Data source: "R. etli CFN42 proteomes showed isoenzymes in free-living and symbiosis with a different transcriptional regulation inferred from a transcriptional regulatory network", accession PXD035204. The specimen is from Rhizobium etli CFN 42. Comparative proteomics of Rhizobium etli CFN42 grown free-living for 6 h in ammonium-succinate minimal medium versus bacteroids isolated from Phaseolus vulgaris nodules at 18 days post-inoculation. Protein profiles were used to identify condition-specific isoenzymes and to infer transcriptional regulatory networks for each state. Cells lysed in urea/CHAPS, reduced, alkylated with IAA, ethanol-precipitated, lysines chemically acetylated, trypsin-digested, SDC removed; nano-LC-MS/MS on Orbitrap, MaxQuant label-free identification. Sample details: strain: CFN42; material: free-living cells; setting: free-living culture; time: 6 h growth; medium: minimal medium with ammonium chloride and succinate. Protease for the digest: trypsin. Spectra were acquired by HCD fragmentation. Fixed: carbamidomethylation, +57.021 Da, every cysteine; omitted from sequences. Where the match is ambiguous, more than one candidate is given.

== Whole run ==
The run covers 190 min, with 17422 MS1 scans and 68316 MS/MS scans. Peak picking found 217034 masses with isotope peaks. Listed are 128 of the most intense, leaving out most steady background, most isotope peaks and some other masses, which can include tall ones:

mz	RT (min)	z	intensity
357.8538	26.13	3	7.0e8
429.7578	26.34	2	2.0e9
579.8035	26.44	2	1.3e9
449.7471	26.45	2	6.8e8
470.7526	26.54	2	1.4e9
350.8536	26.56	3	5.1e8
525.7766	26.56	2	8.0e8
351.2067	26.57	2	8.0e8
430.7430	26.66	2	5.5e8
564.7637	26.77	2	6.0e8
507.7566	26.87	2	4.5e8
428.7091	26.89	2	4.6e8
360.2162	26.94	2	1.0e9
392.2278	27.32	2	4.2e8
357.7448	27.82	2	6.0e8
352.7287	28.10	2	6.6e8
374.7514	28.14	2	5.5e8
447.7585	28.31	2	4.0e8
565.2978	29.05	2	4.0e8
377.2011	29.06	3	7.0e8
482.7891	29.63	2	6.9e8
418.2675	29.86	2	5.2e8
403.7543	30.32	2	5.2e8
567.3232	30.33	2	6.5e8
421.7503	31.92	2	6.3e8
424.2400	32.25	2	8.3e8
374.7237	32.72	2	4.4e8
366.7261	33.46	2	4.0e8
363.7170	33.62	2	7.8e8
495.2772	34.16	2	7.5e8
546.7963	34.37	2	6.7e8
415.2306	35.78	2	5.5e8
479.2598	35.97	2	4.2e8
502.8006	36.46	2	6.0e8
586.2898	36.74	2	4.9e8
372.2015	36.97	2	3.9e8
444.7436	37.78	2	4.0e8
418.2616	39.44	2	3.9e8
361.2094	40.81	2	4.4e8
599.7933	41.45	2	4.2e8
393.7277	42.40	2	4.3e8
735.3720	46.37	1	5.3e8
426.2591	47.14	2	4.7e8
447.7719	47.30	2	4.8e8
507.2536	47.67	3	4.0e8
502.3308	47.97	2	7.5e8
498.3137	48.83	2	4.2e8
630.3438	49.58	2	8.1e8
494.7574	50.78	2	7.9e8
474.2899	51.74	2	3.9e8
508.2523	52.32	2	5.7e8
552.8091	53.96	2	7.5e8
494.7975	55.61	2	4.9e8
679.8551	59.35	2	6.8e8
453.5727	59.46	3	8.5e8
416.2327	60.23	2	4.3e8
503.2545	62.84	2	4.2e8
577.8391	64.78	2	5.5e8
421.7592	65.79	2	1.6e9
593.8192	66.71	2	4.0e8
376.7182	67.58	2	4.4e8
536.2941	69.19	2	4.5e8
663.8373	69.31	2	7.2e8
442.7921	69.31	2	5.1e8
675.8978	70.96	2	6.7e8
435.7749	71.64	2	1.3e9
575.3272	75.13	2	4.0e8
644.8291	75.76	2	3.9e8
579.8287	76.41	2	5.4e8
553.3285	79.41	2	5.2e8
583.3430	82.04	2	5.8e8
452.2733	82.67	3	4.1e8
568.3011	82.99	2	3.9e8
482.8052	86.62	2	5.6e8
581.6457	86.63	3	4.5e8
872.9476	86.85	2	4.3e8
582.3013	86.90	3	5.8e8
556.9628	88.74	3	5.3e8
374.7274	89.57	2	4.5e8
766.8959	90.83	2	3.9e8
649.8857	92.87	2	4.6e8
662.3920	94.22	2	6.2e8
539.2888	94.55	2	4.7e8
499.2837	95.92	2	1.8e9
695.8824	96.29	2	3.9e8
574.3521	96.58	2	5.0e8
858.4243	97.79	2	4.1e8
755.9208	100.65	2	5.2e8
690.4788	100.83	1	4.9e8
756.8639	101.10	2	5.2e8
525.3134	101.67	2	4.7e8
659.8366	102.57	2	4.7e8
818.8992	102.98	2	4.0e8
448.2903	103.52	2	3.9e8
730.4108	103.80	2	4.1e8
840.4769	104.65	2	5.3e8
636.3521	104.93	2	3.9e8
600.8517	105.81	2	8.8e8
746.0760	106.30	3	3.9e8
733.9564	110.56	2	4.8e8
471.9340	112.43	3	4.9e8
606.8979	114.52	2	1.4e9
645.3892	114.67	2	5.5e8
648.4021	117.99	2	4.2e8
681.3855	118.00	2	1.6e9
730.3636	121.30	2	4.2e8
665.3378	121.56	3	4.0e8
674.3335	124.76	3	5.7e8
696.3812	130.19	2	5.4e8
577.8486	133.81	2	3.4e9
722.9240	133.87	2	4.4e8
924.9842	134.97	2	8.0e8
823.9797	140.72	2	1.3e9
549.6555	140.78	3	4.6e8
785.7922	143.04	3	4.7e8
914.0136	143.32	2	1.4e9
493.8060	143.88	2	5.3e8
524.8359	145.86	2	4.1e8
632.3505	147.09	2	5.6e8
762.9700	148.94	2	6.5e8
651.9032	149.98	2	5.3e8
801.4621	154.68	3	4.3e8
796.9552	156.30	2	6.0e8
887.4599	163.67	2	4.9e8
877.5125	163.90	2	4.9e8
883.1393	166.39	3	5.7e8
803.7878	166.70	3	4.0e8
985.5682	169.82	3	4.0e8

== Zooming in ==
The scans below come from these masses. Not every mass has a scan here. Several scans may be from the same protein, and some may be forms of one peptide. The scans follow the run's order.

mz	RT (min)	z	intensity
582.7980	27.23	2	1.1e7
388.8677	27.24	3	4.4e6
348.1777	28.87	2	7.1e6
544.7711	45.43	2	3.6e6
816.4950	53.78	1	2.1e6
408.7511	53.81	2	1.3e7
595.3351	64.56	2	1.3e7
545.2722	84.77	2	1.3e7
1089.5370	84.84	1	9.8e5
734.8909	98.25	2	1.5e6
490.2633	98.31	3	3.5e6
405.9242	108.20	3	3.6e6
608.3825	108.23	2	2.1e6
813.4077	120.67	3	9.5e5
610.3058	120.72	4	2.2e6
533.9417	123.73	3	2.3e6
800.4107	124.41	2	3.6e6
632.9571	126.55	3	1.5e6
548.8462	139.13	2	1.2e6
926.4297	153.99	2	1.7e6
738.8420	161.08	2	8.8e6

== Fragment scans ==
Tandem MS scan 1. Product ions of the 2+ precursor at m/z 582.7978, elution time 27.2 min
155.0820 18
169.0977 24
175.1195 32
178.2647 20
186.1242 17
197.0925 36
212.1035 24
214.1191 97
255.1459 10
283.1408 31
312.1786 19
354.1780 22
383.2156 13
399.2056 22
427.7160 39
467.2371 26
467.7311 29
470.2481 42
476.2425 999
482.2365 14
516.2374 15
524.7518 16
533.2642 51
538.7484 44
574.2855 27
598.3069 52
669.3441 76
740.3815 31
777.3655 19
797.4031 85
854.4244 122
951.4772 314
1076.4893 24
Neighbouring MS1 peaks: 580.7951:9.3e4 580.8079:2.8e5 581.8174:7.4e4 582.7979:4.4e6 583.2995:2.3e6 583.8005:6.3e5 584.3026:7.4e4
Matched peaks: 175.1195: y1 +R, 312.1786: y2 +H, 383.2156: y3 +A, 470.2481: y4 +S, 598.3069: y5 +Q, 669.3441: y6 +A, 740.3815: y7 +A, 797.4031: y8 +G, 399.2056: y8^2, 854.4244: y9 +G, 427.7160: y9^2, 951.4772: y10 +P, 476.2425: y10^2, 533.2642: y11^2 +N, 214.1191: b2 +VN, 467.2371: y10-H2O^2, 467.7311: y10-NH3^2, 524.7518: y11-NH3^2, 197.0925: b2-NH3, 186.1242: a2, 574.2855: parent-NH3^2, 155.0820: int(PG), 212.1035: int(NP), 283.1408: int(PGGA), 354.1780: int(PGGAA), 482.2365: int(PGGAAQ)
Suggested sequence: VNPGGAAQSAHR (confidence 0.99)

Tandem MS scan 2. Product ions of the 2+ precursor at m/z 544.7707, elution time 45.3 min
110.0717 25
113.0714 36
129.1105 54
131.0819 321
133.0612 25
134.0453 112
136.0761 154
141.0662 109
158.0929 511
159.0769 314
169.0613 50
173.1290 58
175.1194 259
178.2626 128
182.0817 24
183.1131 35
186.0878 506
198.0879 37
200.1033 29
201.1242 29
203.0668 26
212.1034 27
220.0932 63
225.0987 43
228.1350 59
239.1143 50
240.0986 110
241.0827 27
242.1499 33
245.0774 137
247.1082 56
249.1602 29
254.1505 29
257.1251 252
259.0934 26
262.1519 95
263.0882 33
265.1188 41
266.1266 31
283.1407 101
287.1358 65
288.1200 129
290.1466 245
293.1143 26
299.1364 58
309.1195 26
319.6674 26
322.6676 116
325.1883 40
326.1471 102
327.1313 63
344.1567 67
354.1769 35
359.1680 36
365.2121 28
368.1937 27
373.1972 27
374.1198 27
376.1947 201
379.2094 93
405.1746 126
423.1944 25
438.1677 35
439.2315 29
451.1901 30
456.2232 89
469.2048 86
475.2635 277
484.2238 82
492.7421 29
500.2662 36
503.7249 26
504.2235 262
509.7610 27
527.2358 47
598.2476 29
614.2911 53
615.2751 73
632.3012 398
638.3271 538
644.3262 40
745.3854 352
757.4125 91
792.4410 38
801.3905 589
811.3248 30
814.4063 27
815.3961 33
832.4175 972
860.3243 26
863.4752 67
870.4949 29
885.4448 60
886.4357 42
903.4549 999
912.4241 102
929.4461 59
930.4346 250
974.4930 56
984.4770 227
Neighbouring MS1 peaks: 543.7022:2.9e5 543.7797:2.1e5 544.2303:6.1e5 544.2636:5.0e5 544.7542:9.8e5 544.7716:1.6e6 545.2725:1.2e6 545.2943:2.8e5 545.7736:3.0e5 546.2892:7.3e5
Matched peaks: 175.1194: y1 +R, 290.1466: y2 +D, 405.1746: y3 +D, 632.3012: y5 +QV, 745.3854: y6 +L, 373.1972: y6^2, 832.4175: y7 +S, 903.4549: y8 +A, 974.4930: y9 +A, 186.0878: b2 +NA, 257.1251: b3 +A, 344.1567: b4 +S, 614.2911: y5-H2O, 615.2751: y5-NH3, 814.4063: y7-H2O, 815.3961: y7-NH3, 885.4448: y8-H2O, 886.4357: y8-NH3, 169.0613: b2-NH3, 239.1143: b3-H2O, 240.0986: b3-NH3, 326.1471: b4-H2O, 327.1313: b4-NH3, 439.2315: b5-H2O, 158.0929: a2, 131.0819: int(AS-CO), 141.0662: int(AS-H2O), 159.0769: int(AS), 173.1290: int(SL-CO), 183.1131: int(SL-H2O), 201.1242: int(SL), 228.1350: int(QV), 242.1499: int(LQ)
Suggested sequence: NAASLQVDDR (confidence 0.99)

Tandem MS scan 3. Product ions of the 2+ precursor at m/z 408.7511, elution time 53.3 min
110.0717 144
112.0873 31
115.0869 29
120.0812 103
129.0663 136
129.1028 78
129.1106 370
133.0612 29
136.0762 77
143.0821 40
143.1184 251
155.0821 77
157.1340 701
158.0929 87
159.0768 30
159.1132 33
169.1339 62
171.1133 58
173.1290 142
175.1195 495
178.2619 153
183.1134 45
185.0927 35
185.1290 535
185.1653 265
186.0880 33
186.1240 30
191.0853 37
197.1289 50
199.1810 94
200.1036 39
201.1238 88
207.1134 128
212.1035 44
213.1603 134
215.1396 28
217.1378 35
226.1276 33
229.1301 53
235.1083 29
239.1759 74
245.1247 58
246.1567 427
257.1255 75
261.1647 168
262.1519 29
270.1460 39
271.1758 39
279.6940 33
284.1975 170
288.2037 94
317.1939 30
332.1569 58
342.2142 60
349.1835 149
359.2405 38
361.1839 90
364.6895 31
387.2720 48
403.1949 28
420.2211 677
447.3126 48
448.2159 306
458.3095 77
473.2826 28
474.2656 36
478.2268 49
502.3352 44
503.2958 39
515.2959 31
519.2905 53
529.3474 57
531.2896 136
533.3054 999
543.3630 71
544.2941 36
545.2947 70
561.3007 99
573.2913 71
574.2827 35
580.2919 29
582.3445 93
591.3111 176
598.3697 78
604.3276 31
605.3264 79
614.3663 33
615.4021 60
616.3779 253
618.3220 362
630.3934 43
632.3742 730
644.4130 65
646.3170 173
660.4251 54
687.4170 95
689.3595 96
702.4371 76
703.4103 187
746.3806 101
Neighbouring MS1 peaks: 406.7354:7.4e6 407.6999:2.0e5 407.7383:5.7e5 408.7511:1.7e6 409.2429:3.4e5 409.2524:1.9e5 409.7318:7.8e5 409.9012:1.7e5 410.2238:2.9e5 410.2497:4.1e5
Matched peaks: 175.1195: y1 +R, 262.1519: y2 +S, 349.1835: y3 +S, 420.2211: y4 +A, 533.3054: y5 +L, 632.3742: y6 +V, 185.1290: b2 +AL, 284.1975: b3 +V, 158.0929: y1-NH3, 245.1247: y2-NH3, 332.1569: y3-NH3, 403.1949: y4-NH3, 515.2959: y5-H2O, 614.3663: y6-H2O, 157.1340: a2, 112.0873: Imm-R-NH3
Suggested sequence: ALVLASSR (confidence 0.99)

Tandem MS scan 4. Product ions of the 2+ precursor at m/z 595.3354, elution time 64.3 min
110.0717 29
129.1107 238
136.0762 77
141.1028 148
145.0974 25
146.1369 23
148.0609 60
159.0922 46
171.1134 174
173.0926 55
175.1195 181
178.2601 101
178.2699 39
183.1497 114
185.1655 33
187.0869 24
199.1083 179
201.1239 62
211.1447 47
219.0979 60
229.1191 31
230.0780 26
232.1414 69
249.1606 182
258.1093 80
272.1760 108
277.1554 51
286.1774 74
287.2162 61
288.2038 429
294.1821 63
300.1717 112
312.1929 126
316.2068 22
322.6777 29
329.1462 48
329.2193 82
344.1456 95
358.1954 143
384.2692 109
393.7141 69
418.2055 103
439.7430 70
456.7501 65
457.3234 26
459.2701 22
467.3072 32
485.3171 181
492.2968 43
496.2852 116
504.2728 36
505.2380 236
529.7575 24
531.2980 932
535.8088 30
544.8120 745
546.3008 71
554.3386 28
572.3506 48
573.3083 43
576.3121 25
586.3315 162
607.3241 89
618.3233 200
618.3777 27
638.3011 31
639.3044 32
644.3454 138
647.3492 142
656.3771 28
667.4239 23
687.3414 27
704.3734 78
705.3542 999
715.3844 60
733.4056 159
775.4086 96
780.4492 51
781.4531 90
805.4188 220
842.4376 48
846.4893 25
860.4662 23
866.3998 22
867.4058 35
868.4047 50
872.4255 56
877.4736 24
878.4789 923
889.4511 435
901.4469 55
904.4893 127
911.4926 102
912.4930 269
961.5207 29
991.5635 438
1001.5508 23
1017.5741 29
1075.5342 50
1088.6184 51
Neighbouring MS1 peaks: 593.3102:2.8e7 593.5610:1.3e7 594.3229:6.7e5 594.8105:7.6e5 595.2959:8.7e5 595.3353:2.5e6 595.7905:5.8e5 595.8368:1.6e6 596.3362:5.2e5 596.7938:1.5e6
Matched peaks: no ion series assigned
Suggested sequence: unidentified

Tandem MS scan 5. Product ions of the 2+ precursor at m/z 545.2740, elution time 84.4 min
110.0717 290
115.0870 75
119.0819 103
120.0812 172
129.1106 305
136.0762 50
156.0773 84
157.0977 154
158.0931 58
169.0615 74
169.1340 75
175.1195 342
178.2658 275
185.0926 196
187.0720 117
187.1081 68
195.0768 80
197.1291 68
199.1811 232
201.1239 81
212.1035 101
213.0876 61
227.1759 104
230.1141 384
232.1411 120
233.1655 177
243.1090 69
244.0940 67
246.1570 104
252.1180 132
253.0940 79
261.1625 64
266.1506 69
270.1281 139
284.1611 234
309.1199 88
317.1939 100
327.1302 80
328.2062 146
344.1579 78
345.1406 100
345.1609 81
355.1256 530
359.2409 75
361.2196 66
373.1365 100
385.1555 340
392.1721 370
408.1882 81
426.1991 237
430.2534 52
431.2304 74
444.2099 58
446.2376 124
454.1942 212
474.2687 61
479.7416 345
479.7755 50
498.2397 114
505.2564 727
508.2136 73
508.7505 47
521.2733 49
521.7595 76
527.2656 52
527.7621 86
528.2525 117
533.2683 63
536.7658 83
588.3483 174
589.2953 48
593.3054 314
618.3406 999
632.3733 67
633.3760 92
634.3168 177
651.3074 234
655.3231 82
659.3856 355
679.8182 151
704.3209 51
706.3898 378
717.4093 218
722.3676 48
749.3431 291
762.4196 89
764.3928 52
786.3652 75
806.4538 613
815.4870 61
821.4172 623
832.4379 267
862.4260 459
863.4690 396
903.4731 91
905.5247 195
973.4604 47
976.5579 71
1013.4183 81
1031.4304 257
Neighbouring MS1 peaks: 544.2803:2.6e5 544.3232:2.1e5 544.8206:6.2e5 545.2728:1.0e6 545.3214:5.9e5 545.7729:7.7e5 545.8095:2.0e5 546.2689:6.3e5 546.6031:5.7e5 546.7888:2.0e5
Matched peaks: 175.1195: y1 +R, 232.1411: y2 +G, 392.1721: y3 +C, 505.2564: y4 +L, 618.3406: y5 +L, 717.4093: y6 +V, 832.4379: y7 +D, 903.4731: y8 +A, 187.0720: b2 +EG, 373.1365: b4 +AD, 158.0931: y1-NH3, 169.0615: b2-H2O, 355.1256: b4-H2O, 454.1942: b5-H2O, 230.1141: a3, 345.1406: a4, 244.0940: int(GAD)
Suggested sequence: EGADVLLCGR (confidence 0.99)
Likely co-fragmented peptide: SPVFAAQTLR [z=2] - 185.0926: b2, 284.1611: b3, 431.2304: b4, 588.3483: y5, 659.3856: y6, 806.4538: y7, 905.5247: y8

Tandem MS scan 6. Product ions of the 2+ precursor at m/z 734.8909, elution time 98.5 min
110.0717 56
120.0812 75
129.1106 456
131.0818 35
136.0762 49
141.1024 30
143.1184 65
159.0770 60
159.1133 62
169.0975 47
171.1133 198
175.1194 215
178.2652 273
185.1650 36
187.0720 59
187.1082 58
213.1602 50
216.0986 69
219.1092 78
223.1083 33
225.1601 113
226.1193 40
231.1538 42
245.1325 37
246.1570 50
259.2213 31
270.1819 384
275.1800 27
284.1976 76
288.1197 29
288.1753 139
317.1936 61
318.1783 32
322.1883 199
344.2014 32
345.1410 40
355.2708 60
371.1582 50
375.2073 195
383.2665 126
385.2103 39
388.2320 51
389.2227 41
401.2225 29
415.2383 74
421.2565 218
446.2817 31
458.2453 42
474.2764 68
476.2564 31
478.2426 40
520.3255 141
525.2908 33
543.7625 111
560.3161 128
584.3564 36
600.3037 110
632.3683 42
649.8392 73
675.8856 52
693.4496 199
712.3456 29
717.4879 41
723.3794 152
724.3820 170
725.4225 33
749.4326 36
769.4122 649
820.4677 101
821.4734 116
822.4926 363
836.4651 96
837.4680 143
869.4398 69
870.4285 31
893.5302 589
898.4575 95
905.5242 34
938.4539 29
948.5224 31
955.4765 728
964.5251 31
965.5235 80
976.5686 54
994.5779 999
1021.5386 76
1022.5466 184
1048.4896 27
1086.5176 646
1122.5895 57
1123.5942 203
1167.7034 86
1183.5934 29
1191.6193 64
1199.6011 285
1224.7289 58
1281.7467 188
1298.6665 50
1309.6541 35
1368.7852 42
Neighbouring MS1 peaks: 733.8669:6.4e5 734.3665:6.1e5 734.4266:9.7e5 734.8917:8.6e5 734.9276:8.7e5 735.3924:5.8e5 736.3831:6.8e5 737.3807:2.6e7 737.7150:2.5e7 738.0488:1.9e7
Matched peaks: 175.1194: y1 +R, 246.1570: y2 +A, 317.1936: y3 +A, 388.2320: y4 +A, 525.2908: y5 +H, 769.4122: y7 +PF, 385.2103: y7^2, 898.4575: y8 +E, 955.4765: y9 +G, 478.2426: y9^2, 1086.5176: y10 +M, 543.7625: y10^2, 1199.6011: y11 +L, 600.3037: y11^2, 1298.6665: y12 +V, 649.8392: y12^2, 171.1133: b2 +VA, 270.1819: b3 +V, 383.2665: b4 +L, 938.4539: y9-NH3, 143.1184: a2, 355.2708: a4, 284.1976: int(AVL), 344.2014: int(VLM), 401.2225: int(VLMG), 415.2383: int(AVLM), 110.0717: Imm-H, 120.0812: Imm-F
Suggested sequence: VAVLMGEPFHAAAR (confidence 0.99)

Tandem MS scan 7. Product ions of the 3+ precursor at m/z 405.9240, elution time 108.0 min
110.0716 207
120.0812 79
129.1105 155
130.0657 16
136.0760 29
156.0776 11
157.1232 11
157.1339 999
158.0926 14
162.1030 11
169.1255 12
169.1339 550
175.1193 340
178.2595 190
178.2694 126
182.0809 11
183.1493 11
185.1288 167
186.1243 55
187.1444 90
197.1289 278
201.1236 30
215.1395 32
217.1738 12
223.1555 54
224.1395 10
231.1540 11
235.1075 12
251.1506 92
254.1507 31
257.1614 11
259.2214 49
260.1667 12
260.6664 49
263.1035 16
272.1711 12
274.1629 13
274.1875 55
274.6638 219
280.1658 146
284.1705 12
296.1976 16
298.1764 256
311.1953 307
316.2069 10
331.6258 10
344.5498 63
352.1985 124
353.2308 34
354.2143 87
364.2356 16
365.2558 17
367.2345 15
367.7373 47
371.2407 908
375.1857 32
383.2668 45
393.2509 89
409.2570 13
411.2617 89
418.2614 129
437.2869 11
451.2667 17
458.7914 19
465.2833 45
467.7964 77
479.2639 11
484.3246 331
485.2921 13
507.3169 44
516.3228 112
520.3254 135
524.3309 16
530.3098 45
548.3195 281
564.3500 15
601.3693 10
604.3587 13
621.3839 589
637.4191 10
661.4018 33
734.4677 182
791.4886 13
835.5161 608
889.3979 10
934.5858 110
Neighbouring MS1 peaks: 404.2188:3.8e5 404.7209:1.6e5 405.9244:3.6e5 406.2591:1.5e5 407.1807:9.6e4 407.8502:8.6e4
Matched peaks: 175.1193: y1 +R, 274.1875: y2 +V, 371.2407: y3 +P, 186.1243: y3^2, 484.3246: y4 +I, 621.3839: y5 +H, 311.1953: y5^2, 734.4677: y6 +I, 367.7373: y6^2, 835.5161: y7 +T, 418.2614: y7^2, 934.5858: y8 +V, 467.7964: y8^2, 516.3228: y9^2 +P, 344.5498: y9^3, 185.1288: b2 +AI, 158.0926: y1-NH3, 257.1614: y2-NH3, 353.2308: y3-H2O, 354.2143: y3-NH3, 604.3587: y5-NH3, 409.2570: y7-H2O^2, 458.7914: y8-H2O^2, 507.3169: y9-H2O^2, 564.3500: y10-NH3^2, 157.1339: a2, 169.1339: int(PV-CO), 187.1444: int(TI-CO), 197.1289: int(PV), 201.1236: int(VT), 215.1395: int(TI), 223.1555: int(IH-CO), 251.1506: int(IH), 280.1658: int(PVT-H2O), 298.1764: int(PVT), 352.1985: int(TIH), 364.2356: int(IHI), 411.2617: int(IPVT), 451.2667: int(VTIH), 465.2833: int(TIHI), 548.3195: int(PVTIH), 661.4018: int(PVTIHI), 110.0716: Imm-H
Suggested sequence: AIPVTIHIPVR (confidence 0.99)

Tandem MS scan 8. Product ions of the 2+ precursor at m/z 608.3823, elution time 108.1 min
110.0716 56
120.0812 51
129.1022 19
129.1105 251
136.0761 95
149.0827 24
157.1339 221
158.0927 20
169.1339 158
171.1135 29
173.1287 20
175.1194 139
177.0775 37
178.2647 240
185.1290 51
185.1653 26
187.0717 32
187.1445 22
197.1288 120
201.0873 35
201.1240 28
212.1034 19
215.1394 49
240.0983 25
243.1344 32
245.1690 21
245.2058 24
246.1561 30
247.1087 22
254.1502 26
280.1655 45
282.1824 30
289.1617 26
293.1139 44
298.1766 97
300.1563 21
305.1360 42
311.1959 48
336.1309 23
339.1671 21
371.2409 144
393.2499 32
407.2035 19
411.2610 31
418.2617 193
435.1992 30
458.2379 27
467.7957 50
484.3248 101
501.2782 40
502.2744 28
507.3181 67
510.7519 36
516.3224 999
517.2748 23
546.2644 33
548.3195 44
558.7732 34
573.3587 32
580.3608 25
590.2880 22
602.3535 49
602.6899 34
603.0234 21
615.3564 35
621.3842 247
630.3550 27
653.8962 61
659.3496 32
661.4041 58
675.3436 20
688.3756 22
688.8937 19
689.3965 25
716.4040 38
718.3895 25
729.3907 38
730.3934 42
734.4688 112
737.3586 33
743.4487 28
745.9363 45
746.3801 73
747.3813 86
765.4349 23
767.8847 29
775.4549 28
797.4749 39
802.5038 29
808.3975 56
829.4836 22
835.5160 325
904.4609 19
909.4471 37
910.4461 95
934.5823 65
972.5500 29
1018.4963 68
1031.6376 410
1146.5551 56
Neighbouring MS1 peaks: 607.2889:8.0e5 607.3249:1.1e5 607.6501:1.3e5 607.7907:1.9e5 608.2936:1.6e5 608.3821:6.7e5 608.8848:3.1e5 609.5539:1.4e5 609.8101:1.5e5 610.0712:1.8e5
The same neutral mass as scan 7, at another charge and at about the same time. Recurring here: that scan's y5, y5^2, y6, y7, y7^2, y8, y8^2 and y9^2.
Matched peaks: 175.1194: y1 +R, 371.2409: y3 +PV, 484.3248: y4 +I, 621.3842: y5 +H, 311.1959: y5^2, 734.4688: y6 +I, 835.5160: y7 +T, 418.2617: y7^2, 934.5823: y8 +V, 467.7957: y8^2, 1031.6376: y9 +P, 516.3224: y9^2, 185.1290: b2 +AI, 282.1824: b3 +P, 158.0927: y1-NH3, 507.3181: y9-H2O^2, 157.1339: a2, 169.1339: int(PV-CO), 173.1287: int(VT-CO), 187.1445: int(TI-CO), 197.1288: int(PV), 201.1240: int(VT), 215.1394: int(TI), 280.1655: int(PVT-H2O), 298.1766: int(PVT), 411.2610: int(IPVT), 548.3195: int(PVTIH), 661.4041: int(PVTIHI), 110.0716: Imm-H
Suggested sequence: AIPVTIHIPVR (confidence 0.99)

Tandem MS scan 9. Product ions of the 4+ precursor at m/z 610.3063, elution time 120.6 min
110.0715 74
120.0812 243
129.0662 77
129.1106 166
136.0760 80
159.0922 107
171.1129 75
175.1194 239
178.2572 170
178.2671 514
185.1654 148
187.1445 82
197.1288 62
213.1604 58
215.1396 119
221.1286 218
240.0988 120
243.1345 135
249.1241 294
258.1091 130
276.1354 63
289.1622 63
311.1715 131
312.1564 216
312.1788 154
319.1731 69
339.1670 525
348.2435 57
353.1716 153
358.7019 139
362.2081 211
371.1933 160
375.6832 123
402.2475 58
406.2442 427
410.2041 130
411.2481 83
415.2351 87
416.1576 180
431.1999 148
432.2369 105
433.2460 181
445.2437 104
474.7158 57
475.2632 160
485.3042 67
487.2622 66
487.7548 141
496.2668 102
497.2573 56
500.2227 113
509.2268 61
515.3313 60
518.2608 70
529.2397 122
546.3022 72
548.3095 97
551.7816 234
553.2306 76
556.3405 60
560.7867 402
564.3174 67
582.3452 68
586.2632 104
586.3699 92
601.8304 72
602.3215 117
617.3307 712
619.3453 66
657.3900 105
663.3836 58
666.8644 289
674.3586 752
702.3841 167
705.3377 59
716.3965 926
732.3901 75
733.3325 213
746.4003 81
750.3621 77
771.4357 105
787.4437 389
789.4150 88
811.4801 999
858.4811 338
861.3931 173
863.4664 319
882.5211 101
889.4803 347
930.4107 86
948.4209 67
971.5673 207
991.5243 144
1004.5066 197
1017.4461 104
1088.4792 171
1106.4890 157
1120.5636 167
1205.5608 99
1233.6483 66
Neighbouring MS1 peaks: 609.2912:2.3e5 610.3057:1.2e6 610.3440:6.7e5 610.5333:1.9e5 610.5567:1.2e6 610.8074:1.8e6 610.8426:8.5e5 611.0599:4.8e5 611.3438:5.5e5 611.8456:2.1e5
Matched peaks: 175.1194: y1 +R, 312.1788: y2 +H, 411.2481: y3 +V, 548.3095: y4 +H, 619.3453: y5 +A, 716.3965: y6 +P, 358.7019: y6^2, 863.4664: y7 +F, 432.2369: y7^2, 991.5243: y8 +Q, 496.2668: y8^2, 1120.5636: y9 +E, 560.7867: y9^2, 1233.6483: y10 +I, 617.3307: y10^2, 666.8644: y11^2 +V, 702.3841: y12^2 +A, 789.4150: y14^2 +SS, 416.1576: b3 +DYH, 529.2397: b4 +L, 586.2632: b5 +G, 733.3325: b6 +F, 861.3931: b7 +Q, 431.1999: b7^2, 948.4209: b8 +S, 474.7158: b8^2, 1106.4890: b10 +SA, 1205.5608: b11 +V, 602.3215: y5-NH3, 487.7548: y8-NH3^2, 551.7816: y9-H2O^2, 930.4107: b8-H2O, 1017.4461: b9-H2O, 509.2268: b9-H2O^2, 1088.4792: b10-H2O, 705.3377: a6, 171.1129: int(LG), 185.1654: int(VI-CO), 213.1604: int(VI), 215.1396: int(IE-CO), 240.0988: int(EQ-H2O), 243.1345: int(IE), 258.1091: int(EQ), 276.1354: int(FQ), 371.1933: int(IEQ), 518.2608: int(IEQF), 110.0715: Imm-H, 120.0812: Imm-F, 136.0760: Imm-Y
Suggested sequence: DYHLGFQSSAVIEQFPAHVHR (confidence 0.99)
Likely co-fragmented peptide: TFLALGAAGVSGR [z=2] - 249.1241: b2, 319.1731: y3, 362.2081: b3, 433.2460: b4, 475.2632: y5, 546.3022: y6, 674.3586: y8, 787.4437: y9, 858.4811: y10, 971.5673: y11

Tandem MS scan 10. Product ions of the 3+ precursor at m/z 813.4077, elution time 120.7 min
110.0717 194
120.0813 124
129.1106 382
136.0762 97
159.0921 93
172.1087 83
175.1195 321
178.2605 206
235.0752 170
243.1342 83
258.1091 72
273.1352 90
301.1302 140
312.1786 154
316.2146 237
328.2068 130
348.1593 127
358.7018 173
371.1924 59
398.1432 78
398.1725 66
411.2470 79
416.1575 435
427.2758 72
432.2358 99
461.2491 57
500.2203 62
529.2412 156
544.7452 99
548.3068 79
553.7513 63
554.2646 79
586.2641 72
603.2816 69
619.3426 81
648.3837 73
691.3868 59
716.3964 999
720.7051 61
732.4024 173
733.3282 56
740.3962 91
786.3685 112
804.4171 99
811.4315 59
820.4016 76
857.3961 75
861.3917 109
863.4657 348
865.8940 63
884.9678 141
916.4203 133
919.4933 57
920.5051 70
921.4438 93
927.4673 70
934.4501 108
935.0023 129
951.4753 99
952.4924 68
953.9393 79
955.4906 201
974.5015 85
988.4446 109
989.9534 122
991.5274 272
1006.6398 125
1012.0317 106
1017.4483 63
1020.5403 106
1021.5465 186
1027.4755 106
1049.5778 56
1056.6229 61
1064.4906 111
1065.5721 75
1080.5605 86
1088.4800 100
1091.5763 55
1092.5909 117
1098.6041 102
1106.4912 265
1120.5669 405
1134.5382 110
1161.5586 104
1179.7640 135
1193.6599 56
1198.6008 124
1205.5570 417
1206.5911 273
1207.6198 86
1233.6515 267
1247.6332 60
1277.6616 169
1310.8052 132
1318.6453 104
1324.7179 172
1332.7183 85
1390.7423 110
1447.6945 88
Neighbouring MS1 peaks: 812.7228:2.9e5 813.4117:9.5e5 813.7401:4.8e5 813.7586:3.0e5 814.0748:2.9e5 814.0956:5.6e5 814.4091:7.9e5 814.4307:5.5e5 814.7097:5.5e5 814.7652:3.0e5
Same neutral mass as scan 9, in a different charge state and at about the same time. Recurring here: that scan's y5, y6, y6^2, y7, y7^2, y8, y9 and y10.
Matched peaks: 175.1195: y1 +R, 312.1786: y2 +H, 411.2470: y3 +V, 548.3068: y4 +H, 619.3426: y5 +A, 716.3964: y6 +P, 358.7018: y6^2, 863.4657: y7 +F, 432.2358: y7^2, 991.5274: y8 +Q, 1120.5669: y9 +E, 1233.6515: y10 +I, 1332.7183: y11 +V, 955.4906: y17^2, 1012.0317: y18^2 +L, 1080.5605: y19^2 +H, 720.7051: y19^3, 416.1575: b3 +DYH, 529.2412: b4 +L, 586.2641: b5 +G, 733.3282: b6 +F, 861.3917: b7 +Q, 1106.4912: b10 +SSA, 553.7513: b10^2, 1205.5570: b11 +V, 603.2816: b11^2, 1318.6453: b12 +I, 1447.6945: b13 +E, 974.5015: y8-NH3, 398.1432: b3-H2O, 1017.4483: b9-H2O, 1088.4800: b10-H2O, 544.7452: b10-H2O^2, 243.1342: int(IE), 258.1091: int(EQ), 273.1352: int(YH-CO), 301.1302: int(YH), 371.1924: int(IEQ), 110.0717: Imm-H, 120.0813: Imm-F, 136.0762: Imm-Y
Suggested sequence: DYHLGFQSSAVIEQFPAHVHR (confidence 0.99)

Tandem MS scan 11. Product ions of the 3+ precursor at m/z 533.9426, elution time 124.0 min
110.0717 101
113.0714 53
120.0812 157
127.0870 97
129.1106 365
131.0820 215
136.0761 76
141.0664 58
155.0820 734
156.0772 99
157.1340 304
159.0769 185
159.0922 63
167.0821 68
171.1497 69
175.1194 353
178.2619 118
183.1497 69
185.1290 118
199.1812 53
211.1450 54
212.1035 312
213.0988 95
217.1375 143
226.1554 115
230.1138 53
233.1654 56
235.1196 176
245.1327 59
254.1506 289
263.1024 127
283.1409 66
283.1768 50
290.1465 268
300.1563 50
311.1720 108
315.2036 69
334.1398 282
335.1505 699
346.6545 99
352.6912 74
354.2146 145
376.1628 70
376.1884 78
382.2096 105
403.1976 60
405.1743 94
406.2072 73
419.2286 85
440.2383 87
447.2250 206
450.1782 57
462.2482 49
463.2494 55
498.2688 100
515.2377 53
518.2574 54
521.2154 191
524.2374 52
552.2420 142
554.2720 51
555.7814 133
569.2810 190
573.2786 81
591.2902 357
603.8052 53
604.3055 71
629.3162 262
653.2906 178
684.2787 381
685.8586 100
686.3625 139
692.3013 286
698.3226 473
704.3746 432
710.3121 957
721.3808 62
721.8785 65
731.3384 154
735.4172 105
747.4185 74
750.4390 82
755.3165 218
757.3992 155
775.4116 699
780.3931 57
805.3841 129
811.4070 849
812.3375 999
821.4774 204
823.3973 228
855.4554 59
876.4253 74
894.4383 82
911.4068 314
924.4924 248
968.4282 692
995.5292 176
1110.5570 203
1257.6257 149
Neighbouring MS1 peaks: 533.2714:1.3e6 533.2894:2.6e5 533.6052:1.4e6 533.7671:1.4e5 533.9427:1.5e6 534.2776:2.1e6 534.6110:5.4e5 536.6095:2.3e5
Matched peaks: 175.1194: y1 +R, 440.2383: y3 +QH, 569.2810: y4 +E, 698.3226: y5 +E, 811.4070: y6 +I, 406.2072: y6^2, 924.4924: y7 +I, 995.5292: y8 +A, 498.2688: y8^2, 1110.5570: y9 +D, 555.7814: y9^2, 1257.6257: y10 +F, 629.3162: y10^2, 685.8586: y11^2 +I, 721.3808: y12^2 +A, 159.0769: b2 +AS, 230.1138: b3 +A, 141.0664: b2-H2O, 212.1035: b3-H2O, 131.0820: a2, 300.1563: int(DAI), 334.1398: int(FDA), 376.1884: int(IFD), 419.2286: int(SAIF), 447.2250: int(AIFD), 110.0717: Imm-H, 120.0812: Imm-F, 686.3625: y11^2+i, 721.8785: y12^2+i
Suggested sequence: ASAIFDAIIEEQHR (confidence 0.99)
Likely co-fragmented peptide: HPGGLELAIGTFDDR [z=3] - 235.1196: b2, 290.1465: y2, 405.1743: y3, 462.2482: b5, 552.2420: y4, 591.2902: b6, 653.2906: y5, 704.3746: b7, 710.3121: y6, 775.4116: b8, 823.3973: y7, 894.4383: y8

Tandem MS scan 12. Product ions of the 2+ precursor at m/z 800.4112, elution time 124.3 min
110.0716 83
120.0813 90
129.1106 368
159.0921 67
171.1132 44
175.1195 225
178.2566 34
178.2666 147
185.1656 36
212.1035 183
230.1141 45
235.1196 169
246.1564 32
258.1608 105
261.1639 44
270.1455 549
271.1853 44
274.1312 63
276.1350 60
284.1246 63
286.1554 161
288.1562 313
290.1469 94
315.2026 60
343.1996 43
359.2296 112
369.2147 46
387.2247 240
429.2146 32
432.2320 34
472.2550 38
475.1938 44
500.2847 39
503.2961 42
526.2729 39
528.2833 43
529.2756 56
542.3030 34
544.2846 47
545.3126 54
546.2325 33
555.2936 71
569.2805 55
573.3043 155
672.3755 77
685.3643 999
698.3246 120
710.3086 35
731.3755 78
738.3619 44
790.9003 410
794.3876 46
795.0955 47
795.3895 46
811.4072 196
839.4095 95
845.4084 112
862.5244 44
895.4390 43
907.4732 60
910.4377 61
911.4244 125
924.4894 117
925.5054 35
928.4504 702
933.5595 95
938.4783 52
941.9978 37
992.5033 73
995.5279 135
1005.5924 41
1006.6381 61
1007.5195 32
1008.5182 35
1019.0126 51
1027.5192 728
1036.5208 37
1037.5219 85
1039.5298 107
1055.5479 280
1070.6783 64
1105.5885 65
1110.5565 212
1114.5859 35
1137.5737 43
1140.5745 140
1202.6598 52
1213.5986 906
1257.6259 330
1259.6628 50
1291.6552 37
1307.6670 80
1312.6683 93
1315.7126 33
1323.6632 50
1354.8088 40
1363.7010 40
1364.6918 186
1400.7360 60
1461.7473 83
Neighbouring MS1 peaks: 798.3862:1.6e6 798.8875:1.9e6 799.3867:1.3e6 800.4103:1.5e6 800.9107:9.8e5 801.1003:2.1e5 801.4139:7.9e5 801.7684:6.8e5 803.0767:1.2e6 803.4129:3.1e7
The same neutral mass as scan 11, in a different charge state and at about the same time. The peaks in common include that scan's y1, y4, y5, y6, y7, y8, y9 and y10.
Matched peaks: 175.1195: y1 +R, 569.2805: y4 +EQH, 698.3246: y5 +E, 811.4072: y6 +I, 924.4894: y7 +I, 995.5279: y8 +A, 1110.5565: y9 +D, 1257.6259: y10 +F, 230.1141: b3 +ASA, 343.1996: b4 +I, 794.3876: y6-NH3, 907.4732: y7-NH3, 212.1035: b3-H2O, 472.2550: b5-H2O, 315.2026: a4, 110.0716: Imm-H, 120.0813: Imm-F, 795.3895: y6-NH3+i
Suggested sequence: ASAIFDAIIEEQHR (confidence 0.99)
Likely co-fragmented peptide: SSLVWVQDPAEAAAR [z=2] - 246.1564: y2, 288.1562: b3, 387.2247: b4, 573.3043: b5, 672.3755: b6, 685.3643: y7, 928.4504: y9, 1027.5192: y10, 1213.5986: y11, 1312.6683: y12

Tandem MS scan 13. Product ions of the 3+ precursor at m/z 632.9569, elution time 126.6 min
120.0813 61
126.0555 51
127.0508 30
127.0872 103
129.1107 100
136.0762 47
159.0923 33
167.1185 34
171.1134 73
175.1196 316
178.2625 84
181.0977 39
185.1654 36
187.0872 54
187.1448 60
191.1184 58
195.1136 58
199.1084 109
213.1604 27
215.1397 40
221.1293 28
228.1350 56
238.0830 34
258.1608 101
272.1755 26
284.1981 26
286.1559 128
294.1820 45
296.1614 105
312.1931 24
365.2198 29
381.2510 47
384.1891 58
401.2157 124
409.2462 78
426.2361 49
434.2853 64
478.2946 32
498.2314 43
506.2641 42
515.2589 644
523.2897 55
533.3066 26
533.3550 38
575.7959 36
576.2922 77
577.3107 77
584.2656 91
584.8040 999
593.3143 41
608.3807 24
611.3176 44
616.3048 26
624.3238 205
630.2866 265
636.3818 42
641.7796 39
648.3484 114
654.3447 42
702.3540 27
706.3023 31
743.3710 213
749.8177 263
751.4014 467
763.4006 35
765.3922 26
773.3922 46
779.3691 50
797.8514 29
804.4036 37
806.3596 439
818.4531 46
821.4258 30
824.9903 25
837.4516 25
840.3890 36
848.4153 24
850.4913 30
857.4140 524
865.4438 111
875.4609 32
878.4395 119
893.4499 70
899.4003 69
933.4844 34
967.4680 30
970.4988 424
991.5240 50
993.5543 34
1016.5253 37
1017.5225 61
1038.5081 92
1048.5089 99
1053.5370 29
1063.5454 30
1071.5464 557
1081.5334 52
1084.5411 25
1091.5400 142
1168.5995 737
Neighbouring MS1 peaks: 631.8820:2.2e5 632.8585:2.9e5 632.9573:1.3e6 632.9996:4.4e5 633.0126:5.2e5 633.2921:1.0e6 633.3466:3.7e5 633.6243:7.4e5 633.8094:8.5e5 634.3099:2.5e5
Matched peaks: 175.1196: y1 +R, 478.2946: y3 +FR, 593.3143: y4 +D, 821.4258: y6 +LD, 584.2656: y9^2 +ACD, 641.7796: y10^2 +D, 706.3023: y11^2 +E, 749.8177: y12^2 +S, 806.3596: y13^2 +L, 899.4003: y14^2 +W, 286.1559: b2 +VW, 576.2922: y4-NH3, 804.4036: y6-NH3, 797.8514: y13-NH3^2, 258.1608: a2, 120.0813: Imm-F, 159.0923: Imm-W
Suggested sequence: VWLSEDACDLDDFRR (confidence 0.99)

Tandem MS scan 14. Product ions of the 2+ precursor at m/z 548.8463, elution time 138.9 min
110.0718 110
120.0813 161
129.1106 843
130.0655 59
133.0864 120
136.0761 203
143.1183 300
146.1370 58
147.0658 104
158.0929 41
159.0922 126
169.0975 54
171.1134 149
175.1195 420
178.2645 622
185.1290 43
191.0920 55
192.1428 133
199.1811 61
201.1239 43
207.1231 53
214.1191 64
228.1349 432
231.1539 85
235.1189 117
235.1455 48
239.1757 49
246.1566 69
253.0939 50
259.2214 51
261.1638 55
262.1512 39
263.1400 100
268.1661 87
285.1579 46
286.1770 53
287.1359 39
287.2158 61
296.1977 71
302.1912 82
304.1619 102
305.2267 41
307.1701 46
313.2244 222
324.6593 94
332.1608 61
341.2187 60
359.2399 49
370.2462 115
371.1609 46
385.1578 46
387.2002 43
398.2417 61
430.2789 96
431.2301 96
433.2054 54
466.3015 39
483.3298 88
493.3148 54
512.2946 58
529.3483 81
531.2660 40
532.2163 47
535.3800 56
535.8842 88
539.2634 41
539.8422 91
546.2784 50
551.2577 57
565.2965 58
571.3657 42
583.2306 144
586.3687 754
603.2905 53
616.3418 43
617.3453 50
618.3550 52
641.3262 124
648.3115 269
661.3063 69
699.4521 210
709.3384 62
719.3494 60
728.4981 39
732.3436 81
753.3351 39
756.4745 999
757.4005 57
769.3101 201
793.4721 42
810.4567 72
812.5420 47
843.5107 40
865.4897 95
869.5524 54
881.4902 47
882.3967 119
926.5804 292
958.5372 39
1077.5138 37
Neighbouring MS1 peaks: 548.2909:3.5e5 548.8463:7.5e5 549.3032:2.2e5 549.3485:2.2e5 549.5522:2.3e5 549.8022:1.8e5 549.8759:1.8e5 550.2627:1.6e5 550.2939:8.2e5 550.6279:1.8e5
Matched peaks: 175.1195: y1 +R, 246.1566: y2 +A, 359.2399: y3 +L, 430.2789: y4 +A, 529.3483: y5 +V, 586.3687: y6 +G, 699.4521: y7 +I, 756.4745: y8 +G, 869.5524: y9 +L, 926.5804: y10 +G, 171.1134: b2 +GL, 228.1349: b3 +G, 341.2187: b4 +L, 398.2417: b5 +G, 158.0929: y1-NH3, 493.3148: b6-H2O, 143.1183: a2, 313.2244: a4, 370.2462: a5, 539.8422: parent-H2O^2
Suggested sequence: GLGLGIGVALAR (confidence 0.99)

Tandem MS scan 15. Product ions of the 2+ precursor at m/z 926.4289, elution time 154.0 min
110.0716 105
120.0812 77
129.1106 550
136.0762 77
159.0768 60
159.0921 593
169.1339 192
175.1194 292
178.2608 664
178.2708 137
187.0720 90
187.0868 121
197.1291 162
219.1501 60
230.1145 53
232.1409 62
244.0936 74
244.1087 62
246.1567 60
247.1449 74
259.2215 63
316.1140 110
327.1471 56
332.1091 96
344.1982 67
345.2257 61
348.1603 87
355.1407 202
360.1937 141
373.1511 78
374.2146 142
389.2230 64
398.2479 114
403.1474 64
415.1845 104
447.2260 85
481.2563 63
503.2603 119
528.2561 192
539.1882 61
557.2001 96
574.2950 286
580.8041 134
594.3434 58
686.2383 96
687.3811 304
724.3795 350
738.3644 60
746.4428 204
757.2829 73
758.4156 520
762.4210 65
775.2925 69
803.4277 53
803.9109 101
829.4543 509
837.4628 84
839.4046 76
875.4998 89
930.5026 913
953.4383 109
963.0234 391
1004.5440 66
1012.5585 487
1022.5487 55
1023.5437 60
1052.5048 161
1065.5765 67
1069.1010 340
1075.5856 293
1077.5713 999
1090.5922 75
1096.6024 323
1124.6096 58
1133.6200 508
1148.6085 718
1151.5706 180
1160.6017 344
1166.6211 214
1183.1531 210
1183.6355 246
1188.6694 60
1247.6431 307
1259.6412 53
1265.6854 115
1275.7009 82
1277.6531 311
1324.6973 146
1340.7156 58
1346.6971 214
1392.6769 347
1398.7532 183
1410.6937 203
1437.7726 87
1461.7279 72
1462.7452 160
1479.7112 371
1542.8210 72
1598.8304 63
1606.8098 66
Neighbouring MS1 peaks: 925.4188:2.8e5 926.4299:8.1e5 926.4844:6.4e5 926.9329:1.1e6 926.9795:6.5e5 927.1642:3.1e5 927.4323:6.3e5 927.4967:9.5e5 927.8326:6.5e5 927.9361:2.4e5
Matched peaks: 175.1194: y1 +R, 246.1567: y2 +A, 374.2146: y3 +Q, 503.2603: y4 +E, 574.2950: y5 +A, 687.3811: y6 +L, 758.4156: y7 +A, 829.4543: y8 +A, 930.5026: y9 +T, 1077.5713: y10 +F, 1148.6085: y11 +A, 1277.6531: y12 +E, 1392.6769: y13 +D, 1479.7112: y14 +S, 187.0720: b2 +EG, 373.1511: b3 +W, 775.2925: b7, 1259.6412: y12-H2O, 355.1407: b3-H2O, 557.2001: b5-H2O, 686.2383: b6-H2O, 757.2829: b7-H2O, 159.0768: a2, 316.1140: int(DEA), 332.1091: int(SDE), 403.1474: int(SDEA), 120.0812: Imm-F, 159.0921: Imm-W
Suggested sequence: EGWSDEAFTAALAEQAR (confidence 0.99)

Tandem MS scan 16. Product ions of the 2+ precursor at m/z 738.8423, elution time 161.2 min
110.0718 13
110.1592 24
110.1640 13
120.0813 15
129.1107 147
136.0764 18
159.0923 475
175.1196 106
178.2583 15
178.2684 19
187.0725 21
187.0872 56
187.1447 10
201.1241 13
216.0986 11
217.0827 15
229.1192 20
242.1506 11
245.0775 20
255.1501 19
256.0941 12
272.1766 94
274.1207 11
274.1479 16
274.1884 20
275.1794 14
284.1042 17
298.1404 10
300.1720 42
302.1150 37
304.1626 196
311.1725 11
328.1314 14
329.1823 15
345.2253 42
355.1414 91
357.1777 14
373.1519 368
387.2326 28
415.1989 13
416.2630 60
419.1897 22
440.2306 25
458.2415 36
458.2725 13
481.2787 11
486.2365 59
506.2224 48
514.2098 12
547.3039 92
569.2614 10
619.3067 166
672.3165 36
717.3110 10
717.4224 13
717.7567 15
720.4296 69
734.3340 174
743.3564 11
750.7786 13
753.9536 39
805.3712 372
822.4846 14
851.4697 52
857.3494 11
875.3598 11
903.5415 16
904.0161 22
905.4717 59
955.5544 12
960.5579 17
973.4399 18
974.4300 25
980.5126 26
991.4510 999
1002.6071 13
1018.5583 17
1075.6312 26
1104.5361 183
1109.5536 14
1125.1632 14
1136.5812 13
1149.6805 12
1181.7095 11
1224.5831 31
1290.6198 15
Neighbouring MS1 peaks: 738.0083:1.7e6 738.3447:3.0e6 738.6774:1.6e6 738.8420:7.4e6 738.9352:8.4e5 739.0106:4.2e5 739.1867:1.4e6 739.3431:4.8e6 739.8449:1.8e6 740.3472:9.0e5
Matched peaks: 175.1196: y1 +R, 304.1626: y2 +E, 419.1897: y3 +D, 506.2224: y4 +S, 619.3067: y5 +L, 734.3340: y6 +D, 805.3712: y7 +A, 991.4510: y8 +W, 1104.5361: y9 +I, 1290.6198: y10 +W, 187.0725: b2 +AD, 373.1519: b3 +W, 486.2365: b4 +I, 672.3165: b5 +W, 743.3564: b6 +A, 717.3110: y6-NH3, 973.4399: y8-H2O, 974.4300: y8-NH3, 355.1414: b3-H2O, 458.2415: a4, 201.1241: int(LS), 217.0827: int(DE-CO), 229.1192: int(DL), 245.0775: int(DE), 272.1766: int(WI-CO), 274.1207: int(DW-CO), 300.1720: int(WI), 302.1150: int(DW), 415.1989: int(DWI), 159.0923: Imm-W
Suggested sequence: ADWIWADLSDER (confidence 0.99)

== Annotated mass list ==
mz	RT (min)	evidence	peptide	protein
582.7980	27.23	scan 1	VNPGGAAQSAHR	Hypothetical conserved protein (Q2K3X9)
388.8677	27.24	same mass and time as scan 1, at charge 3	VNPGGAAQSAHR	Hypothetical conserved protein (Q2K3X9)
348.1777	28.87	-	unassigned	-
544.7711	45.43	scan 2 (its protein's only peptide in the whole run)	NAASLQVDDR	Probable ABC transporter, permease protein (Q2K7Q7) (rests on one peptide)
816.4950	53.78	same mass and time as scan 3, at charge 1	ALVLASSR	Probable 3-oxoacyl-[acyl-carrier-protein] reductase protein (Q2KAM4)
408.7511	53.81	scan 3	ALVLASSR	Probable 3-oxoacyl-[acyl-carrier-protein] reductase protein (Q2KAM4)
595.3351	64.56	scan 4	unassigned	-
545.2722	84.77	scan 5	EGADVLLCGR	Probable 3-oxoacyl-[acyl-carrier-protein] reductase protein (Q2KAM4)
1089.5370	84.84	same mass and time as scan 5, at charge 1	EGADVLLCGR	Probable 3-oxoacyl-[acyl-carrier-protein] reductase protein (Q2KAM4)
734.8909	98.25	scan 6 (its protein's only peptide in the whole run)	VAVLMGEPFHAAAR	mocBf (rests on one peptide)
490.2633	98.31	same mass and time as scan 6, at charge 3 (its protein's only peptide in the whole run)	VAVLMGEPFHAAAR	mocBf (rests on one peptide)
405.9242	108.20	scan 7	AIPVTIHIPVR	pdxAch
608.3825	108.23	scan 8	AIPVTIHIPVR	pdxAch
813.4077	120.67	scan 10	DYHLGFQSSAVIEQFPAHVHR	Hypothetical conserved protein (Q2K3X9)
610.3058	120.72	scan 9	DYHLGFQSSAVIEQFPAHVHR	Hypothetical conserved protein (Q2K3X9)
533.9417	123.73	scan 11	ASAIFDAIIEEQHR	Hypothetical conserved protein (Q2K3X9)
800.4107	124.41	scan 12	ASAIFDAIIEEQHR	Hypothetical conserved protein (Q2K3X9)
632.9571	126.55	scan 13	VWLSEDACDLDDFRR	Hypothetical conserved protein (Q2K3X9)
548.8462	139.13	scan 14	GLGLGIGVALAR	Probable 3-oxoacyl-[acyl-carrier-protein] reductase protein (Q2KAM4)
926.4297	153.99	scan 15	EGWSDEAFTAALAEQAR	Hypothetical conserved protein (Q2K3X9)
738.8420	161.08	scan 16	ADWIWADLSDER	Probable 3-oxoacyl-[acyl-carrier-protein] reductase protein (Q2KAM4)

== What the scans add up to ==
- Scans 1, 9, 10, 11, 12, 13 and 15: 5 peptides of Hypothetical conserved protein (RHE_CH03702, Q2K3X9). These scans cover residues 14-28, 99-112, 175-207 and 374-390 of its 394 residues.
- Scans 3, 5, 14 and 16: 4 peptides of Probable 3-oxoacyl-[acyl-carrier-protein] reductase protein (RHE_CH01307, Q2KAM4). These scans cover residues 10-39 and 59-70 of its 262 residues.